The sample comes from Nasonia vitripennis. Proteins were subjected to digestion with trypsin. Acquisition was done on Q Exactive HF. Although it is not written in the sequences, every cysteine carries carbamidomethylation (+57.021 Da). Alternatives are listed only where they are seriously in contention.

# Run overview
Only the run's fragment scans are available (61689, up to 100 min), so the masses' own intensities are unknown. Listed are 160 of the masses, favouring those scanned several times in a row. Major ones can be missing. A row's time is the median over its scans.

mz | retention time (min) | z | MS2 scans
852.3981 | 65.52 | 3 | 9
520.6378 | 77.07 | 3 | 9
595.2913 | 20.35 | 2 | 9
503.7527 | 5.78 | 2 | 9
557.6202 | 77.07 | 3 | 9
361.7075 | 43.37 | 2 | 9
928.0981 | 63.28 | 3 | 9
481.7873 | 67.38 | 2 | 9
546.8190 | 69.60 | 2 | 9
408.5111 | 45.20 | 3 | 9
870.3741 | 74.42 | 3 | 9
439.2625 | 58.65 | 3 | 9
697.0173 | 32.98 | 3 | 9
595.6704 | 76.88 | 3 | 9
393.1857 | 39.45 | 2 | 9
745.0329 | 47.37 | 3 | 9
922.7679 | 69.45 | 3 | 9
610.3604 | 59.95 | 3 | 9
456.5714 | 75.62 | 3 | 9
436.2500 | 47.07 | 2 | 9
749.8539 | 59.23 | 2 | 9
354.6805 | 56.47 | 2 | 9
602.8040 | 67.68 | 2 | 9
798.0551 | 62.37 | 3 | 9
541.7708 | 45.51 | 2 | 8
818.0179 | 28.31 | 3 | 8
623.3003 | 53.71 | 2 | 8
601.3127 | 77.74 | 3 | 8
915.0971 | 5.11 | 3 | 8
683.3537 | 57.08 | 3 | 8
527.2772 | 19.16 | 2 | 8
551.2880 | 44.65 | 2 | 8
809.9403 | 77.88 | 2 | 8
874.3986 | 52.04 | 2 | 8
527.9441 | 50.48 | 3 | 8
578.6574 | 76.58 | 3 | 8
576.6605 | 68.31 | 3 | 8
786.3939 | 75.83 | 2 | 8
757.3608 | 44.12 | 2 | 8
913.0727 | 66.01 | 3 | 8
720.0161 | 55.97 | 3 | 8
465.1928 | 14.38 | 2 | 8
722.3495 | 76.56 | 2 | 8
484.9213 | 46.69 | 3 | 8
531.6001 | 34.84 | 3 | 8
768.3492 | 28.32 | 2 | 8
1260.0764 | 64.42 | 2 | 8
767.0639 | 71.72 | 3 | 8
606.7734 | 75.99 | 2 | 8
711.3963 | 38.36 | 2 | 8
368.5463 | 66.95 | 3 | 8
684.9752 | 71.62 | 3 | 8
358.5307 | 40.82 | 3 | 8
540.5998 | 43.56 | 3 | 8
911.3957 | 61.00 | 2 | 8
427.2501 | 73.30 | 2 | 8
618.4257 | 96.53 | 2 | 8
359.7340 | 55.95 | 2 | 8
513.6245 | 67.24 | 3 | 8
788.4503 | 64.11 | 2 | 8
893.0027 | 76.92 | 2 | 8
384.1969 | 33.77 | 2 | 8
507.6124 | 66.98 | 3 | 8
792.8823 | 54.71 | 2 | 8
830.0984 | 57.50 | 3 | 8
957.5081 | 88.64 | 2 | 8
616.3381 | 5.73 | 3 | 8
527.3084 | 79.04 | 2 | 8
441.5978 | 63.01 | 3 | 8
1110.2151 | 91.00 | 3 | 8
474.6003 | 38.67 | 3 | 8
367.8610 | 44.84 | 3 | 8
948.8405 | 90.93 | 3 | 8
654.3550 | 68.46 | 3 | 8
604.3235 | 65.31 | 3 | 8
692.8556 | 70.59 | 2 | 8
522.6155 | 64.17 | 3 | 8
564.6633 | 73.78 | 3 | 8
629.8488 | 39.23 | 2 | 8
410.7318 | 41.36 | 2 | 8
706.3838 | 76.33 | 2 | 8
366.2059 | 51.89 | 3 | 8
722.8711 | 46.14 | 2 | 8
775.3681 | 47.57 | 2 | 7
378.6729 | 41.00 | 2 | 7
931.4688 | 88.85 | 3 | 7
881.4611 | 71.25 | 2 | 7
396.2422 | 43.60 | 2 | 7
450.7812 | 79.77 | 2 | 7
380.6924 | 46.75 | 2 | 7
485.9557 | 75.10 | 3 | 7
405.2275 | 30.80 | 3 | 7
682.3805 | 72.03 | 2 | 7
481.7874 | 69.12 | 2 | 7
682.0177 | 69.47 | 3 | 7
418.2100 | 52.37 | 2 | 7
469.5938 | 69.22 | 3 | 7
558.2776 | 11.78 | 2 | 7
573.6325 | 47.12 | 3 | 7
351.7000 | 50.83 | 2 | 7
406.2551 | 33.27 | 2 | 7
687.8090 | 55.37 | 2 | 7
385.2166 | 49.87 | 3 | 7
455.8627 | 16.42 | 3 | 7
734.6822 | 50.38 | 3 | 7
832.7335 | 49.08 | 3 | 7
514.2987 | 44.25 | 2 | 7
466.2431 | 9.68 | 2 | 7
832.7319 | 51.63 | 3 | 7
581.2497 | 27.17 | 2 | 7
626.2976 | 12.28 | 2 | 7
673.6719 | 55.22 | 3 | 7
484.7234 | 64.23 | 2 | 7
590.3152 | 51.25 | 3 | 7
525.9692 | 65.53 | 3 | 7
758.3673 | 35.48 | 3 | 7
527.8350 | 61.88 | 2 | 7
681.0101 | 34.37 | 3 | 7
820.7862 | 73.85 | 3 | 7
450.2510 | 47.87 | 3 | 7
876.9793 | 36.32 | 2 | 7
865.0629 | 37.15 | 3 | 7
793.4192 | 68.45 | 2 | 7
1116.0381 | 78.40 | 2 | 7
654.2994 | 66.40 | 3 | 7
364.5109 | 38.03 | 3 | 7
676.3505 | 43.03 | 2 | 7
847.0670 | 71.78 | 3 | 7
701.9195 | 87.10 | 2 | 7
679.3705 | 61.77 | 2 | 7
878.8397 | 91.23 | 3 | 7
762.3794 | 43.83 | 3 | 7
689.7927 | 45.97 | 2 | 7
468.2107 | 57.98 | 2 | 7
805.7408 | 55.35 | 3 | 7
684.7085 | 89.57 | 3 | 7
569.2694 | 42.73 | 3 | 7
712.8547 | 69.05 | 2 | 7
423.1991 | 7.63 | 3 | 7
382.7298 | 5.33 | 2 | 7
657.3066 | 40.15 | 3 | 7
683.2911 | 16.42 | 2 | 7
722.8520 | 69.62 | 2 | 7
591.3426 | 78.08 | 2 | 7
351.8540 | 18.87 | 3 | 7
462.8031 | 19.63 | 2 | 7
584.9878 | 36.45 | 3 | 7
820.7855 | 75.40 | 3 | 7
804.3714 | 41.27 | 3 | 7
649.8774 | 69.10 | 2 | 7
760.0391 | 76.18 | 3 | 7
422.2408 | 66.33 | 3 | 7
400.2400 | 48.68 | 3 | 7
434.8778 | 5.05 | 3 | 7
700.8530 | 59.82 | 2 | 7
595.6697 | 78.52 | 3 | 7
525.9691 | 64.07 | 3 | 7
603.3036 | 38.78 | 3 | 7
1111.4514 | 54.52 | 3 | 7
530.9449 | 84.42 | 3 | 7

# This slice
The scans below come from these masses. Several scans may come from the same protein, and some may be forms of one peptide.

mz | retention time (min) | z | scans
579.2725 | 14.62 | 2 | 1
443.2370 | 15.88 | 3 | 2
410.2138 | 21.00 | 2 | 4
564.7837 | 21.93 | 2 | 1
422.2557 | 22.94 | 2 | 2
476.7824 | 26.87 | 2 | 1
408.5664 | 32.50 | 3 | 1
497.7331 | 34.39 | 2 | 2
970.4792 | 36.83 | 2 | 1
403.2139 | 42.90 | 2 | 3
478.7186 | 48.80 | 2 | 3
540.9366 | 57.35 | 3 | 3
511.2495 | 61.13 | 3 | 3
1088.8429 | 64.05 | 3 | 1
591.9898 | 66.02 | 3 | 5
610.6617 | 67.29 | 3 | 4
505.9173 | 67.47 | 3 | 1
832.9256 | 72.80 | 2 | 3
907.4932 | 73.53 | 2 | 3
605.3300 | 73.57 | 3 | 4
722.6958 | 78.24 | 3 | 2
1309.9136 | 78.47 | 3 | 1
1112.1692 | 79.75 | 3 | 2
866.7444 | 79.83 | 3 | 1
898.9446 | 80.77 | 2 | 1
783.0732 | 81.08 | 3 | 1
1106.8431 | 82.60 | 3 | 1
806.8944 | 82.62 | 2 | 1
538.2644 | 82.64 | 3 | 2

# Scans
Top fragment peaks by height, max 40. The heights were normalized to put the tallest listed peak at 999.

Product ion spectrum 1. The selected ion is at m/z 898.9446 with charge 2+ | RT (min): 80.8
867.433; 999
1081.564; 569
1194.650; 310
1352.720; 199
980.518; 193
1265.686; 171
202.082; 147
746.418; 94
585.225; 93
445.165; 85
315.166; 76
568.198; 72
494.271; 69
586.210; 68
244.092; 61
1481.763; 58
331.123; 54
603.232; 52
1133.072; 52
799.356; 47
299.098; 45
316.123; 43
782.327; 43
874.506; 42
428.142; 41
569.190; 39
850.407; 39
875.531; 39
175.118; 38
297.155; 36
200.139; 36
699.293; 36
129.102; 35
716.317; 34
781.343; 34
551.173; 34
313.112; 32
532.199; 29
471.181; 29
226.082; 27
Peak annotations:
175.118: y1
494.271: y4
867.433: y7
980.518: y8
1081.564: y9
1194.650: y10
1265.686: y11
1352.720: y12
1481.763: y13
202.082: b2
316.123: b3
445.165: b4
532.199: b5
603.232: b6
716.317: b7
850.407: y7-NH3
299.098: b3-NH3
428.142: b4-NH3
585.225: b6-H2O
586.210: b6-NH3
699.293: b7-NH3
799.356: b8-H2O
226.082: internal-NE-H2O
244.092: internal-NE
313.112: internal-SNE-H2O
331.123: internal-SNE
Sequence: NSNESAITIPFEATFR
P(correct): 0.99

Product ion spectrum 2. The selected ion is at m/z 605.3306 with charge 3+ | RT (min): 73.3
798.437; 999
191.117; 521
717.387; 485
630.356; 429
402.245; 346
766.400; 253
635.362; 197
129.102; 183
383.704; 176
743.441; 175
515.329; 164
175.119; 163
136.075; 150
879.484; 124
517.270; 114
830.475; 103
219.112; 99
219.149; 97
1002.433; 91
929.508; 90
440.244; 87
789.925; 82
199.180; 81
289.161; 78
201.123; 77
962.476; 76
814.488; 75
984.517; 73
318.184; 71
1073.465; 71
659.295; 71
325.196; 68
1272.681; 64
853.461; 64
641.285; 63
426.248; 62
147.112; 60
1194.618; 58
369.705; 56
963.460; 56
Peak annotations:
175.119: y1
289.161: y2
402.245: y3
517.270: y4
717.387: y6
830.475: y7
798.437: y14^2+
219.112: b2
853.461: b8
789.925: y14-NH3^2+
191.117: a2
201.123: internal-LS
325.196: internal-PAR
635.362: internal-PARPVN
Sequence: AFPARPVNMLLSDINR
P(correct): 0.98
Likely interfering peptide: ADKADGTVEDALDILNR [z=3] - y4 515.329, y5 630.356, b7 659.295, y6 743.441, y8 929.508, b10 1002.433, b11 1073.465

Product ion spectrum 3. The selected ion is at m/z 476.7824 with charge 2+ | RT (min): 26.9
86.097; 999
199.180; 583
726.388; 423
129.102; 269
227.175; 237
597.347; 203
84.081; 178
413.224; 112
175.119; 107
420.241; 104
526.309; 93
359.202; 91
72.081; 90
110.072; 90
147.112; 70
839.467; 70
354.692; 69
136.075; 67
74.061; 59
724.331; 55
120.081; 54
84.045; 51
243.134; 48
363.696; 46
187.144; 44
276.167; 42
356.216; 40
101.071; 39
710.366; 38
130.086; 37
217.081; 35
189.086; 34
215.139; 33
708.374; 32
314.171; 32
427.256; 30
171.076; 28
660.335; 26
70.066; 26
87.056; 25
Peak annotations:
175.119: y1
276.167: y2
413.224: y3
526.309: y4
597.347: y5
726.388: y6
363.696: y6^2+
839.467: y7
420.241: y7^2+
227.175: b2
356.216: b3
427.256: b4
708.374: y6-H2O
354.692: y6-H2O^2+
199.180: a2
215.139: internal-LE-CO
243.134: internal-LE
314.171: internal-LEA
74.061: imm T
84.045: imm E-H2O
86.097: imm L/I
110.072: imm H
Sequence: ILEAIHTR
P(correct): 0.99

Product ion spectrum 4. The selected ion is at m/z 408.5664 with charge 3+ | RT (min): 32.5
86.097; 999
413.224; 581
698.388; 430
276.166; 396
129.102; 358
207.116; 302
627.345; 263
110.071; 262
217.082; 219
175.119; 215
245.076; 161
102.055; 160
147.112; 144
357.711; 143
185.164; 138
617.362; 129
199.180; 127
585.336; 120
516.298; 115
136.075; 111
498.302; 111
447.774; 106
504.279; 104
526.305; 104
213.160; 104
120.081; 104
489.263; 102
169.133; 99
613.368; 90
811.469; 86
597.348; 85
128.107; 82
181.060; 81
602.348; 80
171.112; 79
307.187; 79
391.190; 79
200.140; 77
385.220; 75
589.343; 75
Relative to scan 3, this peptide measures about 271.13 Da heavier. Recurring here: scan 3's y1, y2, y3, y4 and y5. Moved by the same mass: scan 3's b2 to 498.302 (b4 here), b3 to 627.345 (b5 here), b4 to 698.388 (b6 here).
Peak annotations:
175.119: y1
276.166: y2
413.224: y3
207.116: y3^2+
526.305: y4
597.348: y5
385.220: b3
498.302: b4
627.345: b5
698.388: b6
811.469: b7
86.097: imm L/I
102.055: imm E
110.071: imm H
Sequence: DRILEAIHTR
P(correct): 0.99

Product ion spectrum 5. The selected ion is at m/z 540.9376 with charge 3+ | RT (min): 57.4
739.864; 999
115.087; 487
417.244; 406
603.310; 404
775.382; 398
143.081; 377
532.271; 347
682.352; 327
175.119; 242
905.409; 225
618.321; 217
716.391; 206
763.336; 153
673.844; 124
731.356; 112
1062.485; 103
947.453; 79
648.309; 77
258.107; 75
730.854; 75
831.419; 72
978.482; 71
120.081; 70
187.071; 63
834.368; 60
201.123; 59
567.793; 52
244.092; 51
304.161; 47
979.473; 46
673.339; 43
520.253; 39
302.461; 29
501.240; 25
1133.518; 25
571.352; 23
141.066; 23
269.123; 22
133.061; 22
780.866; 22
Peak annotations:
175.119: y1
304.161: y2
417.244: y3
532.271: y4
603.310: y5
716.391: y6
831.419: y7
978.482: y8
567.793: y9^2+
618.321: y10^2+
682.352: y11^2+
739.864: y12^2+
775.382: y13^2+
143.081: b2
258.107: b3
905.409: b8
673.339: y11-H2O^2+
730.854: y12-H2O^2+
731.356: y12-NH3^2+
501.240: b9-NH3^2+
115.087: a2
187.071: internal-AD
244.092: internal-DQ
520.253: internal-TRFD
120.081: imm F
Sequence: AADQTRFDIADLER
P(correct): 0.99

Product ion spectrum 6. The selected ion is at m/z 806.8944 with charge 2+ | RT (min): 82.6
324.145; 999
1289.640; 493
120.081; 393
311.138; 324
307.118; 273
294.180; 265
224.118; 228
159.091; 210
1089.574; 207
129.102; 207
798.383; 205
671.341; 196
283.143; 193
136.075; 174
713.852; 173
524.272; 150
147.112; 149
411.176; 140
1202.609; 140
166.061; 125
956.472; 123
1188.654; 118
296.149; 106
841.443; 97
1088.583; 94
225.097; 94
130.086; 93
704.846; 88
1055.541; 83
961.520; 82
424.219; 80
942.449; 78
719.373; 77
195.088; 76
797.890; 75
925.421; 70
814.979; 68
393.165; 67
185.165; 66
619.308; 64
Peak annotations:
147.112: y1
294.180: y2
524.272: y4
671.341: y5
841.443: y7
956.472: y8
1055.541: y9
1202.609: y10
1289.640: y11
713.852: y12^2+
324.145: b2
411.176: b3
942.449: b8
129.102: y1-H2O
130.086: y1-NH3
704.846: y12-H2O^2+
393.165: b3-H2O
296.149: a2
797.890: p-H2O^2+
798.383: p-NH3^2+
225.097: internal-HS
120.081: imm F
159.091: imm W
Sequence: WHSFVDAVFTEFK
P(correct): 0.99

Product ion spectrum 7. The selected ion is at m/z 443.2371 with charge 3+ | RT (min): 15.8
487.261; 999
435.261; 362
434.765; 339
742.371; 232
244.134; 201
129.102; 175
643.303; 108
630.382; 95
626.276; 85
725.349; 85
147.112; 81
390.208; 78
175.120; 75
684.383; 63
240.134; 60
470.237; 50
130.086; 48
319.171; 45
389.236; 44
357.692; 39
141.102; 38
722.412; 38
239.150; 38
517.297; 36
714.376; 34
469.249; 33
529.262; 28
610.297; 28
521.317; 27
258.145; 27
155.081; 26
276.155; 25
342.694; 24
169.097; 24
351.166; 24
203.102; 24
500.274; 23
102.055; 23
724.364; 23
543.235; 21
Peak annotations:
175.120: y1
319.171: y3
390.208: y4
487.261: y5
244.134: y5^2+
529.262: b5
643.303: b6
742.371: b7
469.249: y5-H2O
470.237: y5-NH3
626.276: b6-NH3
724.364: b7-H2O
725.349: b7-NH3
714.376: a7
141.102: internal-PA-CO
169.097: internal-PA
240.134: internal-KE-H2O
258.145: internal-KE
102.055: imm E
Sequence: AKEEANVVPAGSR
P(correct): 0.98

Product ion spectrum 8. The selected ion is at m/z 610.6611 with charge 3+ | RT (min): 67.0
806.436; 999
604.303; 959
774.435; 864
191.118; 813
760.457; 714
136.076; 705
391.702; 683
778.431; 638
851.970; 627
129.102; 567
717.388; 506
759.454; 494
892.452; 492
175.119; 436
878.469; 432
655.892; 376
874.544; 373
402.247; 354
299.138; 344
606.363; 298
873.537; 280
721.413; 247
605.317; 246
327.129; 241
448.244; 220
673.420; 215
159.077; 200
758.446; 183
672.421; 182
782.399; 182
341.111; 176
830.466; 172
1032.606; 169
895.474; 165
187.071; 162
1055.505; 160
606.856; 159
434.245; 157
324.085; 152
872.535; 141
Against scan 2, this peptide measures about 15.99 Da heavier. The peaks in common include scan 2's y1, y3, y6 and y7. Moved by the same mass, divided by the ion's charge: that scan's y14^2+ to 806.436.
Peak annotations:
175.119: y1
402.247: y3
604.303: y5
717.388: y6
830.466: y7
806.436: y14^2+
774.435: y14-CH4SO^2+
721.413: b7-H2O
191.118: a2
Sequence: AFPARPVNM(+15.99)LLSDINR
P(correct): 0.90

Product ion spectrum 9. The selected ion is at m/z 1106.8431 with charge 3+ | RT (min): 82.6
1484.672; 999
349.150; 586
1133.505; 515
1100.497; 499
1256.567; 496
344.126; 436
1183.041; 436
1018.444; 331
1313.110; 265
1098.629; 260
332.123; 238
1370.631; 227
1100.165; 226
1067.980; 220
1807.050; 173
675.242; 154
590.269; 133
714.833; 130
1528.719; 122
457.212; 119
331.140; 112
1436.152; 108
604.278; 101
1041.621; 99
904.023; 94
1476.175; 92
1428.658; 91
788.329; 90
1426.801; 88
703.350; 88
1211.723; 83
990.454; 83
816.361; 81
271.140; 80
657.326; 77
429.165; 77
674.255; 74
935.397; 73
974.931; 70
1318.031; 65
Peak annotations:
590.269: y5
816.361: y7
657.326: y11^2+
1428.658: y12
714.833: y12^2+
974.931: y16^2+
1018.444: y17^2+
1067.980: y18^2+
1133.505: y19^2+
1183.041: y20^2+
1256.567: y21^2+
1313.110: y22^2+
1370.631: y23^2+
1436.152: y24^2+
1484.672: y25^2+
349.150: b3
1476.175: y25-NH3^2+
331.140: b3-H2O
332.123: b3-NH3
674.255: b6-H2O
675.242: b6-NH3
788.329: b7-NH3
935.397: b8-NH3
1100.165: p-H2O^3+
1100.497: p-NH3^3+
344.126: internal-PMD
457.212: internal-PMDL
604.278: internal-PMDLF
703.350: internal-PMDLFV
Sequence: QGYPMDLFVMVSNYQDDRVNQPEPTGCR as its M+2 isotope
P(correct): 0.99

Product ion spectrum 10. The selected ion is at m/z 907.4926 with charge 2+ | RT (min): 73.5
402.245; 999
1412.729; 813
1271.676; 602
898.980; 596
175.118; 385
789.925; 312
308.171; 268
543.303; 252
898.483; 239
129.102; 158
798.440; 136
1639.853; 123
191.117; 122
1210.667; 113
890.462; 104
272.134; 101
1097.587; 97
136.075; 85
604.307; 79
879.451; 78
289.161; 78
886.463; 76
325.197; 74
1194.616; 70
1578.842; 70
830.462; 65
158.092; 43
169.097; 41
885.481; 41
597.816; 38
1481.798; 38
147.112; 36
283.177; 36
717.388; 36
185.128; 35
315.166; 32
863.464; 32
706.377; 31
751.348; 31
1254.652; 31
Same neutral mass as scan 2, in a different charge state and at about the same time. The peaks in common include scan 2's y1, y2, y3, y6, y7 and y14^2+.
Peak annotations:
175.118: y1
289.161: y2
402.245: y3
604.307: y5
717.388: y6
830.462: y7
1271.676: y11
798.440: y14^2+
543.303: b5
1097.587: b10
1210.667: b11
1412.729: b13
1639.853: b15
158.092: y1-NH3
272.134: y2-NH3
1254.652: y11-NH3
1481.798: y13-NH3
1578.842: y14-NH3
789.925: y14-NH3^2+
863.464: y15-NH3^2+
191.117: a2
898.483: p-H2O^2+
898.980: p-NH3^2+
169.097: internal-PA
325.197: internal-PAR
Sequence: AFPARPVNMLLSDINR
P(correct): 0.99

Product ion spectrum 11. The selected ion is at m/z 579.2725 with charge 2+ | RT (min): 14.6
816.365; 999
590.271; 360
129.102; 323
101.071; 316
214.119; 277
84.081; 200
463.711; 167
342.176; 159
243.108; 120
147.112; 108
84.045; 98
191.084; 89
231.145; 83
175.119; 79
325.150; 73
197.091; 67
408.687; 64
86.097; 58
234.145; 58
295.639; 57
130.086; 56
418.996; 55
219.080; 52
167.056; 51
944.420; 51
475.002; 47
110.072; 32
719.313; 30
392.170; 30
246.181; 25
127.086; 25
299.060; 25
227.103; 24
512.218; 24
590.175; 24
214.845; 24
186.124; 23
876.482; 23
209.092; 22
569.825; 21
Peak annotations:
175.119: y1
392.170: y3
590.271: y5
295.639: y5^2+
719.313: y6
816.365: y7
408.687: y7^2+
944.420: y8
214.119: b2
342.176: b3
463.711: y8-H2O^2+
197.091: b2-NH3
325.150: b3-NH3
186.124: a2
209.092: internal-PE-H2O
227.103: internal-PE
243.108: internal-NQ
84.045: imm E-H2O
101.071: imm Q
Sequence: VNQPEPTGCR
P(correct): 0.99

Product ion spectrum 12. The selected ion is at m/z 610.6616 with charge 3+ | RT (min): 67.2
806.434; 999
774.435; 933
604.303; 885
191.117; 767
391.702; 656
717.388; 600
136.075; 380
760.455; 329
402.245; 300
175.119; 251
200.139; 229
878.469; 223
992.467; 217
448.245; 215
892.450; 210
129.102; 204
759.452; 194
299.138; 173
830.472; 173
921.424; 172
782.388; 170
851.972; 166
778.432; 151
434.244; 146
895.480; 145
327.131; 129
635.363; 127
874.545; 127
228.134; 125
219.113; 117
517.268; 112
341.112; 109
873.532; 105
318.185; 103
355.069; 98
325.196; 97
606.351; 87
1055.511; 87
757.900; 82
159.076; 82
The same precursor as scan 8 and at about the same time. Recurring here: scan 8's y1, y3, y5, y6, y7 and y14^2+.
Peak annotations:
175.119: y1
402.245: y3
517.268: y4
604.303: y5
717.388: y6
830.472: y7
806.434: y14^2+
219.113: b2
774.435: y14-CH4SO^2+
191.117: a2
200.139: internal-IN-CO
228.134: internal-IN
325.196: internal-PAR
635.363: internal-PARPVN
Sequence: AFPARPVNM(+15.99)LLSDINR
P(correct): 0.99

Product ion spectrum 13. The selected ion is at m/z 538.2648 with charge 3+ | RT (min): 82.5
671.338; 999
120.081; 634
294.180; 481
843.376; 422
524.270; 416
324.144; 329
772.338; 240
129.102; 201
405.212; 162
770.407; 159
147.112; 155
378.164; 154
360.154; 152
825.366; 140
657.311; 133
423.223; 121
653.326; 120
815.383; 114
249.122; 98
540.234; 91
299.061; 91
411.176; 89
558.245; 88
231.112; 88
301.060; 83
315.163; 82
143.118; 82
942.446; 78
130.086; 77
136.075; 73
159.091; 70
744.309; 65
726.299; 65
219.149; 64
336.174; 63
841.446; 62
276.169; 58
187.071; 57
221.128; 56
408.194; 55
Same neutral mass as scan 6, in a different charge state and at about the same time. Recurring here: that scan's b2, b3, b8, y1, y2, y4, y5 and y7.
Peak annotations:
147.112: y1
294.180: y2
423.223: y3
524.270: y4
671.338: y5
336.174: y5^2+
770.407: y6
841.446: y7
324.144: b2
411.176: b3
558.245: b4
657.311: b5
772.338: b6
843.376: b7
942.446: b8
129.102: y1-H2O
130.086: y1-NH3
276.169: y2-H2O
405.212: y3-H2O
653.326: y5-H2O
540.234: b4-H2O
825.366: b7-H2O
815.383: a7
187.071: internal-DA
221.128: internal-FT-CO
231.112: internal-FT-H2O
249.122: internal-FT
360.154: internal-FTE-H2O
378.164: internal-FTE
120.081: imm F
159.091: imm W
Sequence: WHSFVDAVFTEFK
P(correct): 0.95

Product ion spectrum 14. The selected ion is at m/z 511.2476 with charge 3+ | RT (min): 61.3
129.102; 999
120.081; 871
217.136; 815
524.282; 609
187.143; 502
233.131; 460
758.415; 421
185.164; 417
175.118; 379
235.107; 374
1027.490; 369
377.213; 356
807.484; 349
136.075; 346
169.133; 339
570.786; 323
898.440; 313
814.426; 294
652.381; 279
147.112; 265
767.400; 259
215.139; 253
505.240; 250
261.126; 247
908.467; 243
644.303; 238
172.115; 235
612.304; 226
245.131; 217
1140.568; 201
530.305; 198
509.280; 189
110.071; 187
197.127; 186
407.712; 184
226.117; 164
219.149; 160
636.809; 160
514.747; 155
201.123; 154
Peak annotations:
175.118: y1
377.213: y3
524.282: y4
652.381: y5
767.400: y6
898.440: y7
1027.490: y8
1140.568: y9
570.786: y9^2+
644.303: y10^2+
245.131: b2
612.304: y10-CH4SO^2+
217.136: a2
505.240: p-H2O^3+
233.131: internal-LM(+15.99)-CO
261.126: internal-LM(+15.99)
120.081: imm F
Sequence: MLM(+15.99)IEMDKFTTR
P(correct): 0.90
Lower-ranked matches: M(+15.99)LMIEMDKFTTR 0.05
The fragments leave the site open.

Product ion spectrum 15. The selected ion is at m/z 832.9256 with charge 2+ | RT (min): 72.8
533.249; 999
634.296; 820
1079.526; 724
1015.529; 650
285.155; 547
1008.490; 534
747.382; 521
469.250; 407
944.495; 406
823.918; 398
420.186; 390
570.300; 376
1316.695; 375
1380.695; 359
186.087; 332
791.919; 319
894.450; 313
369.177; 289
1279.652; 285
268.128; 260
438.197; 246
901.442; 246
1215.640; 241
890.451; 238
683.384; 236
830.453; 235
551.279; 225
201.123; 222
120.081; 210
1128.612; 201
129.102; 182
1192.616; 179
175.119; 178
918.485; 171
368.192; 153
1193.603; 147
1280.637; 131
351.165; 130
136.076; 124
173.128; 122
Peak annotations:
175.119: y1
533.249: y4
634.296: y5
747.382: y6
894.450: y7
1008.490: y8
1079.526: y9
1192.616: y10
1279.652: y11
1380.695: y12
186.087: b2
285.155: b3
469.250: y4-CH4SO
570.300: y5-CH4SO
683.384: y6-CH4SO
830.453: y7-CH4SO
944.495: y8-CH4SO
1015.529: y9-CH4SO
1128.612: y10-CH4SO
1215.640: y11-CH4SO
1316.695: y12-CH4SO
268.128: b3-NH3
368.192: b4-H2O
369.177: b4-NH3
901.442: b9-NH3
823.918: p-H2O^2+
173.128: internal-VT-CO
201.123: internal-VT
120.081: imm F
Sequence: QGVTSLANFITPNM(+15.99)R
P(correct): 0.99

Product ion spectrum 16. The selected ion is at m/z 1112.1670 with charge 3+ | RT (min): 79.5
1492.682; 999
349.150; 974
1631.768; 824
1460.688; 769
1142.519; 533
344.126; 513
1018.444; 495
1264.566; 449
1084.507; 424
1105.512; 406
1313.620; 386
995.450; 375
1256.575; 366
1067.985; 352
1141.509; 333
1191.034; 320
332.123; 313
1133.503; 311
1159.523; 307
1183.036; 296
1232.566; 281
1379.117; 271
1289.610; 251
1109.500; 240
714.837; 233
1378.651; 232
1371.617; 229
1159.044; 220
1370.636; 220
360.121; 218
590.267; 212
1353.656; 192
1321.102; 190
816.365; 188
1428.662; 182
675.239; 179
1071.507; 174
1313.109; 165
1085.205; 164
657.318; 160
Peak annotations:
590.267: y5
816.365: y7
1313.620: y11
657.318: y11^2+
1428.662: y12
714.837: y12^2+
1018.444: y17^2+
1067.985: y18^2+
1133.503: y19^2+
1183.036: y20^2+
1256.575: y21^2+
1313.109: y22^2+
1370.636: y23^2+
1492.682: y25^2+
995.450: y25^3+
349.150: b3
332.123: b3-NH3
1105.512: p-H2O^3+
360.121: internal-PM(+15.99)D
Sequence: QGYPM(+15.99)DLFVMVSNYQDDRVNQPEPTGCR as its M+2 isotope
P(correct): 0.60
Lower-ranked matches: QGYPMDLFVM(+15.99)VSNYQDDRVNQPEPTGCR as its M+2 isotope 0.30
The fragments leave the site open.

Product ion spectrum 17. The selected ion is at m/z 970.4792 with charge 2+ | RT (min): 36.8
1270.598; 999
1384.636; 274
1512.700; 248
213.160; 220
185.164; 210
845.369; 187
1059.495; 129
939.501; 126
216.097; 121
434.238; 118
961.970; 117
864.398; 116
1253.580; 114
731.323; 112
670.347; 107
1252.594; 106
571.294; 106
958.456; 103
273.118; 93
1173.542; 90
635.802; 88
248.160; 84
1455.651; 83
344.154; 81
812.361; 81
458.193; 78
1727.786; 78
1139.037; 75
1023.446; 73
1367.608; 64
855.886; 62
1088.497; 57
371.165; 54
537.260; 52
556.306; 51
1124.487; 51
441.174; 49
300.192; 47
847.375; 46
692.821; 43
Peak annotations:
248.160: y2
434.238: y3
571.294: y4
731.323: y5
845.369: y6
958.456: y7
1059.495: y8
1173.542: y9
1270.598: y10
635.802: y10^2+
1384.636: y11
692.821: y11^2+
1455.651: y12
1512.700: y13
1727.786: y15
864.398: y15^2+
213.160: b2
300.192: b3
556.306: b6
670.347: b7
1252.594: y10-H2O
1253.580: y10-NH3
1367.608: y11-NH3
812.361: y14-NH3^2+
855.886: y15-NH3^2+
185.164: a2
961.970: p-NH3^2+
216.097: internal-SQ
273.118: internal-SQG
344.154: internal-SQGA
371.165: internal-QGAN
Sequence: IVSQGANPNTLNCHWTK
P(correct): 0.99

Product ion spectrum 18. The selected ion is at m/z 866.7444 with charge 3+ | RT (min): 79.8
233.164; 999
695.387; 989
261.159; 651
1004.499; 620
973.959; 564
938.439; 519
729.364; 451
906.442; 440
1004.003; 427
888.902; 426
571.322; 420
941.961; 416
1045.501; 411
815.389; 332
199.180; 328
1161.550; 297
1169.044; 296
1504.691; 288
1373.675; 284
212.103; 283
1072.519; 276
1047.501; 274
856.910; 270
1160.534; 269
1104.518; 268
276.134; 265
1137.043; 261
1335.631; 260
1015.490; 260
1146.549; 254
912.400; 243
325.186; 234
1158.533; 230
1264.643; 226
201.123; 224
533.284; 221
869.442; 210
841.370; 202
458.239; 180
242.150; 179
Peak annotations:
695.387: y5
729.364: y12^2+
815.389: y14^2+
888.902: y15^2+
938.439: y16^2+
973.959: y17^2+
1047.501: y18^2+
1104.518: y19^2+
1169.044: y20^2+
261.159: b2
856.910: y15-CH4SO^2+
906.442: y16-CH4SO^2+
941.961: y17-CH4SO^2+
1015.490: y18-CH4SO^2+
1072.519: y19-CH4SO^2+
1137.043: y20-CH4SO^2+
1160.534: y20-NH3^2+
233.164: a2
Sequence: FLENFAVM(+15.99)GDSTTAMRDPIFYR as its M+1 isotope
P(correct): 0.90

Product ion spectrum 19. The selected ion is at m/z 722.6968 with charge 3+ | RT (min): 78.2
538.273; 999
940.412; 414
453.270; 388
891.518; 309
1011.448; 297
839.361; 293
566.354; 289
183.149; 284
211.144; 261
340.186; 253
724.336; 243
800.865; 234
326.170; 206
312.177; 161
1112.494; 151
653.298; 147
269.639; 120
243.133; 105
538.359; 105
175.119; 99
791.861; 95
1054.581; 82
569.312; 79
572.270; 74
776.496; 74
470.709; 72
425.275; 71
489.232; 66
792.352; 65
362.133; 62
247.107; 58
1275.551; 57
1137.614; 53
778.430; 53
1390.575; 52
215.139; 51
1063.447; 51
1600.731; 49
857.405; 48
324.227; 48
Peak annotations:
175.119: y1
312.177: y2
538.273: y4
269.639: y4^2+
653.298: y5
724.336: y6
839.361: y7
940.412: y8
470.709: y8^2+
1011.448: y9
1112.494: y10
1275.551: y11
1390.575: y12
1600.731: y14
800.865: y14^2+
857.405: y15^2+
211.144: b2
324.227: b3
453.270: b4
566.354: b5
776.496: b7
891.518: b8
1054.581: b9
791.861: y14-H2O^2+
792.352: y14-NH3^2+
1137.614: b10-H2O
183.149: a2
425.275: a4
538.359: a5
215.139: internal-IE-CO
243.133: internal-IE
326.170: internal-PLD
340.186: internal-PIE
489.232: internal-PLDY
Sequence: LPIEIPLDYTATDADPEHR
P(correct): 0.98

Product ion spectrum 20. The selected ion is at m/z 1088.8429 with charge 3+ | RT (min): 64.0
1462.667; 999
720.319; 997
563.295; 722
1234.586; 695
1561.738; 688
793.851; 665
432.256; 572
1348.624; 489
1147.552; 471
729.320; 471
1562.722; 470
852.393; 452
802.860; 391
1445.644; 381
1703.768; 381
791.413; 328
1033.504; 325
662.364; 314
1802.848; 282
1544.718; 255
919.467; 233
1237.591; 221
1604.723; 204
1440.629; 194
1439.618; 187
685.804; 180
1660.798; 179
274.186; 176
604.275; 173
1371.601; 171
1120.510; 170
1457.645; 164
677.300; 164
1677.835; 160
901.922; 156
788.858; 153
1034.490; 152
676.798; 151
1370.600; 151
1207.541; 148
Peak annotations:
274.186: y2
432.256: y4
563.295: y5
662.364: y6
791.413: y7
919.467: y8
1033.504: y9
1147.552: y10
1234.586: y11
1348.624: y12
1462.667: y13
1561.738: y14
1660.798: y15
1120.510: b9
1207.541: b10
604.275: b10^2+
1370.600: b11
685.804: b11^2+
1457.645: b12
729.320: b12^2+
1604.723: b13
802.860: b13^2+
1703.768: b14
852.393: b14^2+
1802.848: b15
901.922: b15^2+
1445.644: b25^2+
1544.718: y14-NH3
676.798: b11-H2O^2+
677.300: b11-NH3^2+
1439.618: b12-H2O
1440.629: b12-NH3
720.319: b12-H2O^2+
793.851: b13-H2O^2+
1371.601: b11 13C
Sequence: LQHLNHDDFSYSFVVNNSNNQEVMGTVR
P(correct): 0.99

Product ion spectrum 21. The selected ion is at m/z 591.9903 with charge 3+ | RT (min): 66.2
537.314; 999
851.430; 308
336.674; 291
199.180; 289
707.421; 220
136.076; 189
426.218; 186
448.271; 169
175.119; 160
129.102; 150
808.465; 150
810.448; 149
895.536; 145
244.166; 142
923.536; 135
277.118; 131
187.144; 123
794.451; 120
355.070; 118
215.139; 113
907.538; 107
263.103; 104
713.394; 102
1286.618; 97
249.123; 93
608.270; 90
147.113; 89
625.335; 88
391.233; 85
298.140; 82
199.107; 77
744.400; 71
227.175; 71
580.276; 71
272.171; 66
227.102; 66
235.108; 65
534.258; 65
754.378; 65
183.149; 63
Peak annotations:
147.113: y1
244.166: y2
391.233: y3
625.335: y5
754.378: y6
851.430: y7
426.218: y7^2+
215.139: b2
713.394: b6
810.448: b7
923.536: b8
129.102: y1-H2O
187.144: a2
895.536: a8
298.140: internal-PEA
608.270: internal-PEAYF
136.076: imm Y
Sequence: LTNLRDPIPEAYFPK
P(correct): 0.99
Likely interfering peptide: FDLTGIPPAPR [z=2] - y1 175.119, b2 263.103, y2 272.171, b5 534.258, y5 537.314, y7 707.421, y8 808.465

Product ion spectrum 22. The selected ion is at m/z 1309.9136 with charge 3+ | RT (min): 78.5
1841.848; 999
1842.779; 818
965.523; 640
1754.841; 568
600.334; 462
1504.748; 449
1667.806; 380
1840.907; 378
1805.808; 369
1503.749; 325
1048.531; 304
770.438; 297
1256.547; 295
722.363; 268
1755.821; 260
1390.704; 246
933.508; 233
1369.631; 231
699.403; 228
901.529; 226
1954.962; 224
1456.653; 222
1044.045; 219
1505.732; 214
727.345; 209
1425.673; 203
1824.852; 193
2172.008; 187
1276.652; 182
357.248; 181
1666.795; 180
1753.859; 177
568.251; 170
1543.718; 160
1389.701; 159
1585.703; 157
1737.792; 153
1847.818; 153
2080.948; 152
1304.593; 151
Peak annotations:
965.523: y8
1425.673: y12
1585.703: y13
1847.818: y15
727.345: b6
1256.547: b11
1369.631: b12
1456.653: b13
1805.808: b16
1842.779: b31^2+
901.529: y8-CH4SO
722.363: internal-PQHM(+15.99)LV
Sequence: NVDQNRPSETDLSSFDQFN(+0.98)FCGCGWPQHM(+15.99)LVPK
P(correct): 0.55
Lower-ranked matches: NVDQNRPSETDLSSFDQ(+0.98)FNFCGCGWPQHM(+15.99)LVPK 0.20; NVDQNRPSETDLSSFDQFNFCGCGWPQHM(+15.99)LVPK as its M+1 isotope 0.05

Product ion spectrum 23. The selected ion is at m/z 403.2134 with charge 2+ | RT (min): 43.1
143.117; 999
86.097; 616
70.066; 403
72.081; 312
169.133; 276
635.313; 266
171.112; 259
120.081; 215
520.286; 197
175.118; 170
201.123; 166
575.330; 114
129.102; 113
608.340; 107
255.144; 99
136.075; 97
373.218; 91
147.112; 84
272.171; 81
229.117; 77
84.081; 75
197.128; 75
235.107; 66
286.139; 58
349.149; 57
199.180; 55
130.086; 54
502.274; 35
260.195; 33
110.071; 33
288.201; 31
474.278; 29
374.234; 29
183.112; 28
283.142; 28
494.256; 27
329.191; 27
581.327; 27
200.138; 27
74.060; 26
Peak annotations:
175.118: y1
272.171: y2
373.218: y3
520.286: y4
635.313: y5
171.112: b2
286.139: b3
255.144: y2-NH3
502.274: y4-H2O
143.117: a2
201.123: internal-LD-CO
229.117: internal-LD
70.066: imm P
74.060: imm T
86.097: imm L/I
120.081: imm F
Sequence: GLDFTPR
P(correct): 0.99

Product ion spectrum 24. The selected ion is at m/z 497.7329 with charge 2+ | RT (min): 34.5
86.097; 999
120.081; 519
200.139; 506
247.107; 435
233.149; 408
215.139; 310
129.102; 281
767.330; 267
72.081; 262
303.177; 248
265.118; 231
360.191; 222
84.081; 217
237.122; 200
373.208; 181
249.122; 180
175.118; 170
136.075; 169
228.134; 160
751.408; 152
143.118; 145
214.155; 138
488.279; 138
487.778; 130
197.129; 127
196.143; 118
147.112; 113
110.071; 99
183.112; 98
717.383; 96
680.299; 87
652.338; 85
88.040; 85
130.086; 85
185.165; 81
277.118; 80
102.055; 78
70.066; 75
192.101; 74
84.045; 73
Peak annotations:
175.118: y1
303.177: y2
680.299: y5
767.330: y6
228.134: b2
200.139: a2
84.045: imm Q-NH3
86.097: imm L/I
88.040: imm D
120.081: imm F
Sequence: NLSFDDQR
P(correct): 0.99

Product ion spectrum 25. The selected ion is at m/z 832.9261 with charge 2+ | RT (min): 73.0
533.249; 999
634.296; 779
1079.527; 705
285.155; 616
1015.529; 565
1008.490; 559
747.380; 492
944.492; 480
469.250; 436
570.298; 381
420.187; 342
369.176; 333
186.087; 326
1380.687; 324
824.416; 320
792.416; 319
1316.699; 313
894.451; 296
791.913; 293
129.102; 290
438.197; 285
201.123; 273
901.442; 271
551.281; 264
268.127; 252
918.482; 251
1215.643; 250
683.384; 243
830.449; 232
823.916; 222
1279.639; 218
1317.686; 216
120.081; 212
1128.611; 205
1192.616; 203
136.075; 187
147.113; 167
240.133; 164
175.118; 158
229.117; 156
The same precursor as scan 15 and at about the same time. Recurring here: that scan's y5, y6, y7, y8, y9, y10, y11 and y12.
Peak annotations:
175.118: y1
533.249: y4
634.296: y5
747.380: y6
894.451: y7
1008.490: y8
1079.527: y9
1192.616: y10
1279.639: y11
1380.687: y12
186.087: b2
285.155: b3
469.250: y4-CH4SO
570.298: y5-CH4SO
683.384: y6-CH4SO
830.449: y7-CH4SO
944.492: y8-CH4SO
1015.529: y9-CH4SO
1128.611: y10-CH4SO
1215.643: y11-CH4SO
1316.699: y12-CH4SO
268.127: b3-NH3
369.176: b4-NH3
901.442: b9-NH3
823.916: p-H2O^2+
824.416: p-NH3^2+
201.123: internal-VT
120.081: imm F
Sequence: QGVTSLANFITPNM(+15.99)R
P(correct): 0.99

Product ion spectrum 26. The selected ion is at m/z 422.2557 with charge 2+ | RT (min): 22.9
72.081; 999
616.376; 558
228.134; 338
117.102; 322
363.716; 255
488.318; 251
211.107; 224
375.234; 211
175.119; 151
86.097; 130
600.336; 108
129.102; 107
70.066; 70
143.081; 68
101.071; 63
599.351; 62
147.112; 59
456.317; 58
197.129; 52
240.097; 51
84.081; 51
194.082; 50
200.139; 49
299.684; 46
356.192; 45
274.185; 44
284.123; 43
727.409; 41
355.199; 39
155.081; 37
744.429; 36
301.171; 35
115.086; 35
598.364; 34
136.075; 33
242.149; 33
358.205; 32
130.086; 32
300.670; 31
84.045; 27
Peak annotations:
175.119: y1
274.185: y2
375.234: y3
488.318: y4
616.376: y5
744.429: y6
228.134: b2
356.192: b3
358.205: y3-NH3
598.364: y5-H2O
599.351: y5-NH3
299.684: y5-H2O^2+
727.409: y6-NH3
363.716: y6-H2O^2+
211.107: b2-NH3
200.139: a2
242.149: internal-QI
72.081: imm V
84.045: imm Q-NH3
86.097: imm L/I
101.071: imm Q
Sequence: VQQITVR
P(correct): 0.99

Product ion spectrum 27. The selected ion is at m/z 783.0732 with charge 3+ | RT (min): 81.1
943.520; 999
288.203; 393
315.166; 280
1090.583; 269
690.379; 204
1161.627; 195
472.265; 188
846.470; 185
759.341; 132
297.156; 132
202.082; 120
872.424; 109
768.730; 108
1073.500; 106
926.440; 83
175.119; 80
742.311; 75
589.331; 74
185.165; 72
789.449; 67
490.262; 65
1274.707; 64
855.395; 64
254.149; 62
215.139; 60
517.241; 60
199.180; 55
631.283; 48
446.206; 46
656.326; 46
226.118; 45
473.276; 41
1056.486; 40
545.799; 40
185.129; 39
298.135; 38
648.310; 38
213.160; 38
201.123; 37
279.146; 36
Peak annotations:
175.119: y1
288.203: y2
490.262: y4
589.331: y5
690.379: y6
789.449: y7
846.470: y8
943.520: y9
472.265: y9^2+
1090.583: y10
545.799: y10^2+
1161.627: y11
1274.707: y12
202.082: b2
315.166: b3
1073.500: b10
297.156: b3-H2O
185.129: internal-LA
201.123: internal-SL
254.149: internal-PGV
446.206: internal-PAYN
517.241: internal-PAYNA
631.283: internal-PAYNAN
Sequence: NSLPAYNANQLAFPGVTVSDIR
P(correct): 0.99

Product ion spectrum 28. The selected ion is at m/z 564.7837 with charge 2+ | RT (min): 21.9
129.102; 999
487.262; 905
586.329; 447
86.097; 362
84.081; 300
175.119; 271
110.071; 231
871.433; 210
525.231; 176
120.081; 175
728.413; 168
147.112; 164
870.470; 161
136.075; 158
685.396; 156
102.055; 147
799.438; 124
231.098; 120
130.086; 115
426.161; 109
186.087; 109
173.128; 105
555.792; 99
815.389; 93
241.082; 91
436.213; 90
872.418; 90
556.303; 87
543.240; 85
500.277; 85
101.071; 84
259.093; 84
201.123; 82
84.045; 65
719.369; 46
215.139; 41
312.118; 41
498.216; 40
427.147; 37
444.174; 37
Compared with scan 7, this peptide measures about 199.14 Da lighter. Recurring here: scan 7's y1 and y5. Shifted by that mass: scan 7's b6 to 444.174 (b4 here), b7 to 543.240 (b5 here).
Peak annotations:
175.119: y1
487.262: y5
586.329: y6
685.396: y7
799.438: y8
870.470: y9
259.093: b2
444.174: b4
543.240: b5
241.082: b2-H2O
312.118: b3-H2O
426.161: b4-H2O
427.147: b4-NH3
525.231: b5-H2O
102.055: a1
231.098: a2
186.087: internal-AN
84.045: imm E-H2O
Sequence: EEANVVPAGSR
P(correct): 0.99

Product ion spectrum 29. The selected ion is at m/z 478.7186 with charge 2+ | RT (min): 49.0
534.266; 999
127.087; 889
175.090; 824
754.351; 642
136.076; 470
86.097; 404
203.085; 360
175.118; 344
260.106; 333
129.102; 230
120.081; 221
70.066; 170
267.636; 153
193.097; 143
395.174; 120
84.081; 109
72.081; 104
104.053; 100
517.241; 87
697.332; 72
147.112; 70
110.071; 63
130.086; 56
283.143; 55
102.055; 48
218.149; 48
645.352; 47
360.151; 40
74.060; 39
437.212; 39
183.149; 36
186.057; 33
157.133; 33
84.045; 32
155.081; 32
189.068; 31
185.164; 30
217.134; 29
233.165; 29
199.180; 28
Peak annotations:
175.118: y1
437.212: y3
534.266: y4
267.636: y4^2+
697.332: y5
754.351: y6
203.085: b2
260.106: b3
517.241: y4-NH3
175.090: a2
189.068: internal-MG
70.066: imm P
104.053: imm M
120.081: imm F
136.076: imm Y
Sequence: AMGYPFDR
P(correct): 0.99

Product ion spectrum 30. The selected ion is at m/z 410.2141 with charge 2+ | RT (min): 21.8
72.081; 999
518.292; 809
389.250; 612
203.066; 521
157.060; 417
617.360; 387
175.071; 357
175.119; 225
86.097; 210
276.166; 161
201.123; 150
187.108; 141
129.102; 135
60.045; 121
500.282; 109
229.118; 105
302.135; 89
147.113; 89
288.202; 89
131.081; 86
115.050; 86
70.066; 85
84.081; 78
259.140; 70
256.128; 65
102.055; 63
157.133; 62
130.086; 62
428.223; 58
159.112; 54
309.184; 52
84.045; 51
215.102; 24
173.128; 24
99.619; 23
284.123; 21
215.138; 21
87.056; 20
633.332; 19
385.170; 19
Peak annotations:
175.119: y1
276.166: y2
389.250: y3
518.292: y4
617.360: y5
309.184: y5^2+
203.066: b2
302.135: b3
259.140: y2-NH3
500.282: y4-H2O
284.123: b3-H2O
60.045: a1
175.071: a2
187.108: internal-DV-CO
201.123: internal-VE-CO
215.102: internal-DV
215.138: internal-LT
229.118: internal-VE
72.081: imm V
84.045: imm E-H2O
86.097: imm L/I
102.055: imm E
Sequence: SDVELTR
P(correct): 0.98

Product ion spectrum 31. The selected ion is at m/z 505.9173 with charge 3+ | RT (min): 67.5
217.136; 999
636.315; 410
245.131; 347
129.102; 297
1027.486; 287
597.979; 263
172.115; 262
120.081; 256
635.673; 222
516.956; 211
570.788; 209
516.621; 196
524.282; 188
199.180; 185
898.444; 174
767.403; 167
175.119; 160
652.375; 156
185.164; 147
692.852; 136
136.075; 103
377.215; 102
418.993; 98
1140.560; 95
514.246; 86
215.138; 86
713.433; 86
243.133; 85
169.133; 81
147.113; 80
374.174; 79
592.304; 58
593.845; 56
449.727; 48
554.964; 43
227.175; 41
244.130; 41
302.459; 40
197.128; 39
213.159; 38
Compared with scan 14, the neutral mass is about 15.99 Da lighter. Recurring here: scan 14's y3, y4, y5, y6, y7, y8, y9 and y9^2+. Moved by the same mass, divided by the ion's charge: that scan's y10^2+ to 636.315.
Peak annotations:
175.119: y1
377.215: y3
524.282: y4
652.375: y5
767.403: y6
898.444: y7
449.727: y7^2+
1027.486: y8
514.246: y8^2+
1140.560: y9
570.788: y9^2+
636.315: y10^2+
692.852: y11^2+
245.131: b2
217.136: a2
215.138: internal-IE-CO
243.133: internal-IE
244.130: internal-DK
374.174: internal-MIE
120.081: imm F
Sequence: MLMIEMDKFTTR
P(correct): 0.99

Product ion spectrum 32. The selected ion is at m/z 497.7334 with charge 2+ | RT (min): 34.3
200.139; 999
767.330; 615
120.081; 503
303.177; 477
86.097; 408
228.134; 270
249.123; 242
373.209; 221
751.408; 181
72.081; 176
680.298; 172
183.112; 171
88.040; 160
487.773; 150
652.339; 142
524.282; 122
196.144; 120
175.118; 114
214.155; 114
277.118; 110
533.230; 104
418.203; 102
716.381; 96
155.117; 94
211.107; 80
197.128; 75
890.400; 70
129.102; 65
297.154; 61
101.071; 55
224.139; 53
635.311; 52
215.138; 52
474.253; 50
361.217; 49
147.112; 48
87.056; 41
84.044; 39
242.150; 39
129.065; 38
Same precursor as scan 24 and at about the same time. Shared peaks include that scan's b2, y1, y2, y5 and y6.
Peak annotations:
175.118: y1
303.177: y2
418.203: y3
533.230: y4
680.298: y5
767.330: y6
228.134: b2
211.107: b2-NH3
297.154: b3-H2O
87.056: a1
200.139: a2
84.044: imm Q-NH3
86.097: imm L/I
88.040: imm D
101.071: imm Q
120.081: imm F
Sequence: NLSFDDQR
P(correct): 0.99

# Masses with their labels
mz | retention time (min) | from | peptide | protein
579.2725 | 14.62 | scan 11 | VNQPEPTGCR | Tyrosinase copper-binding domain-containing protein (A0A7M6UVN2)
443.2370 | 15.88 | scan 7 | AKEEANVVPAGSR | Tyrosinase copper-binding domain-containing protein (A0A7M6UVN2)
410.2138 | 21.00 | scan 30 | SDVELTR | Tyrosinase copper-binding domain-containing protein (A0A7M6UVN2)
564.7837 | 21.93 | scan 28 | EEANVVPAGSR | Tyrosinase copper-binding domain-containing protein (A0A7M6UVN2)
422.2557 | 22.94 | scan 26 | VQQITVR | Tyrosinase copper-binding domain-containing protein (A0A7M6UVN2)
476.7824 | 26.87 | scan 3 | ILEAIHTR | Tyrosinase copper-binding domain-containing protein (A0A7M6UVN2)
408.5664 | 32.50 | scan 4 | DRILEAIHTR | Tyrosinase copper-binding domain-containing protein (A0A7M6UVN2)
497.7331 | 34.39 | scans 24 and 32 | NLSFDDQR | Tyrosinase copper-binding domain-containing protein (A0A7M6UVN2)
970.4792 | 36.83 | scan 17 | IVSQGANPNTLNCHWTK | Tyrosinase copper-binding domain-containing protein (A0A7M6UVN2)
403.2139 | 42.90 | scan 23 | GLDFTPR | Tyrosinase copper-binding domain-containing protein (A0A7M6UVN2)
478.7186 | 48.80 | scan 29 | AMGYPFDR | Tyrosinase copper-binding domain-containing protein (A0A7M6UVN2)
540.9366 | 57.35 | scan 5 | AADQTRFDIADLER | Tyrosinase copper-binding domain-containing protein (A0A7M6UVN2)
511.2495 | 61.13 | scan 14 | MLM(+15.99)IEMDKFTTR (site uncertain) | Tyrosinase copper-binding domain-containing protein (A0A7M6UVN2)
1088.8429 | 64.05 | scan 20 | LQHLNHDDFSYSFVVNNSNNQEVMGTVR | Tyrosinase copper-binding domain-containing protein (A0A7M6UVN2)
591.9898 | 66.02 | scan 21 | LTNLRDPIPEAYFPK | Tyrosinase copper-binding domain-containing protein (A0A7M6UVN2)
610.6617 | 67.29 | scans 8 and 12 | AFPARPVNM(+15.99)LLSDINR | Tyrosinase copper-binding domain-containing protein (A0A7M6UVN2)
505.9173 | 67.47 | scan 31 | MLMIEMDKFTTR | Tyrosinase copper-binding domain-containing protein (A0A7M6UVN2)
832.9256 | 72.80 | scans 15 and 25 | QGVTSLANFITPNM(+15.99)R | Tyrosinase copper-binding domain-containing protein (A0A7M6UVN2)
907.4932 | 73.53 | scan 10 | AFPARPVNMLLSDINR | Tyrosinase copper-binding domain-containing protein (A0A7M6UVN2)
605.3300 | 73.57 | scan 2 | AFPARPVNMLLSDINR | Tyrosinase copper-binding domain-containing protein (A0A7M6UVN2)
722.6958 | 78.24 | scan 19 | LPIEIPLDYTATDADPEHR | Tyrosinase copper-binding domain-containing protein (A0A7M6UVN2)
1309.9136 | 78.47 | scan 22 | NVDQNRPSETDLSSFDQFN(+0.98)FCGCGWPQHM(+15.99)LVPK (modification uncertain) | Tyrosinase copper-binding domain-containing protein (A0A7M6UVN2)
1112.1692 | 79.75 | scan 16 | QGYPM(+15.99)DLFVMVSNYQDDRVNQPEPTGCR as its M+2 isotope (site uncertain) | Tyrosinase copper-binding domain-containing protein (A0A7M6UVN2)
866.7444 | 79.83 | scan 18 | FLENFAVM(+15.99)GDSTTAMRDPIFYR as its M+1 isotope | Tyrosinase copper-binding domain-containing protein (A0A7M6UVN2)
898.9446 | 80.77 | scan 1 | NSNESAITIPFEATFR | Tyrosinase copper-binding domain-containing protein (A0A7M6UVN2)
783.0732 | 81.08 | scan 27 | NSLPAYNANQLAFPGVTVSDIR | Tyrosinase copper-binding domain-containing protein (A0A7M6UVN2)
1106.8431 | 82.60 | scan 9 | QGYPMDLFVMVSNYQDDRVNQPEPTGCR as its M+2 isotope | Tyrosinase copper-binding domain-containing protein (A0A7M6UVN2)
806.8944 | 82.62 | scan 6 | WHSFVDAVFTEFK | Tyrosinase copper-binding domain-containing protein (A0A7M6UVN2)
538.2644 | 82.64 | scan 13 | WHSFVDAVFTEFK | Tyrosinase copper-binding domain-containing protein (A0A7M6UVN2)

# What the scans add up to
- Scans 1, 2, 3, 4, 5, 6, 7, 8, 9, 10, 11, 12, 13, 14, 15, 16, 17, 18, 19, 20, 21, 22, 23, 24, 25, 26, 27, 28, 29, 30, 31 and 32: 24 peptides of Tyrosinase copper-binding domain-containing protein (100116823, A0A7M6UVN2). These scans cover residues 161-192, 257-271, 280-309, 312-321, 379-466, 473-500, 513-532, 543-591, 595-622, 640-647 and 651-672 of its 691 residues.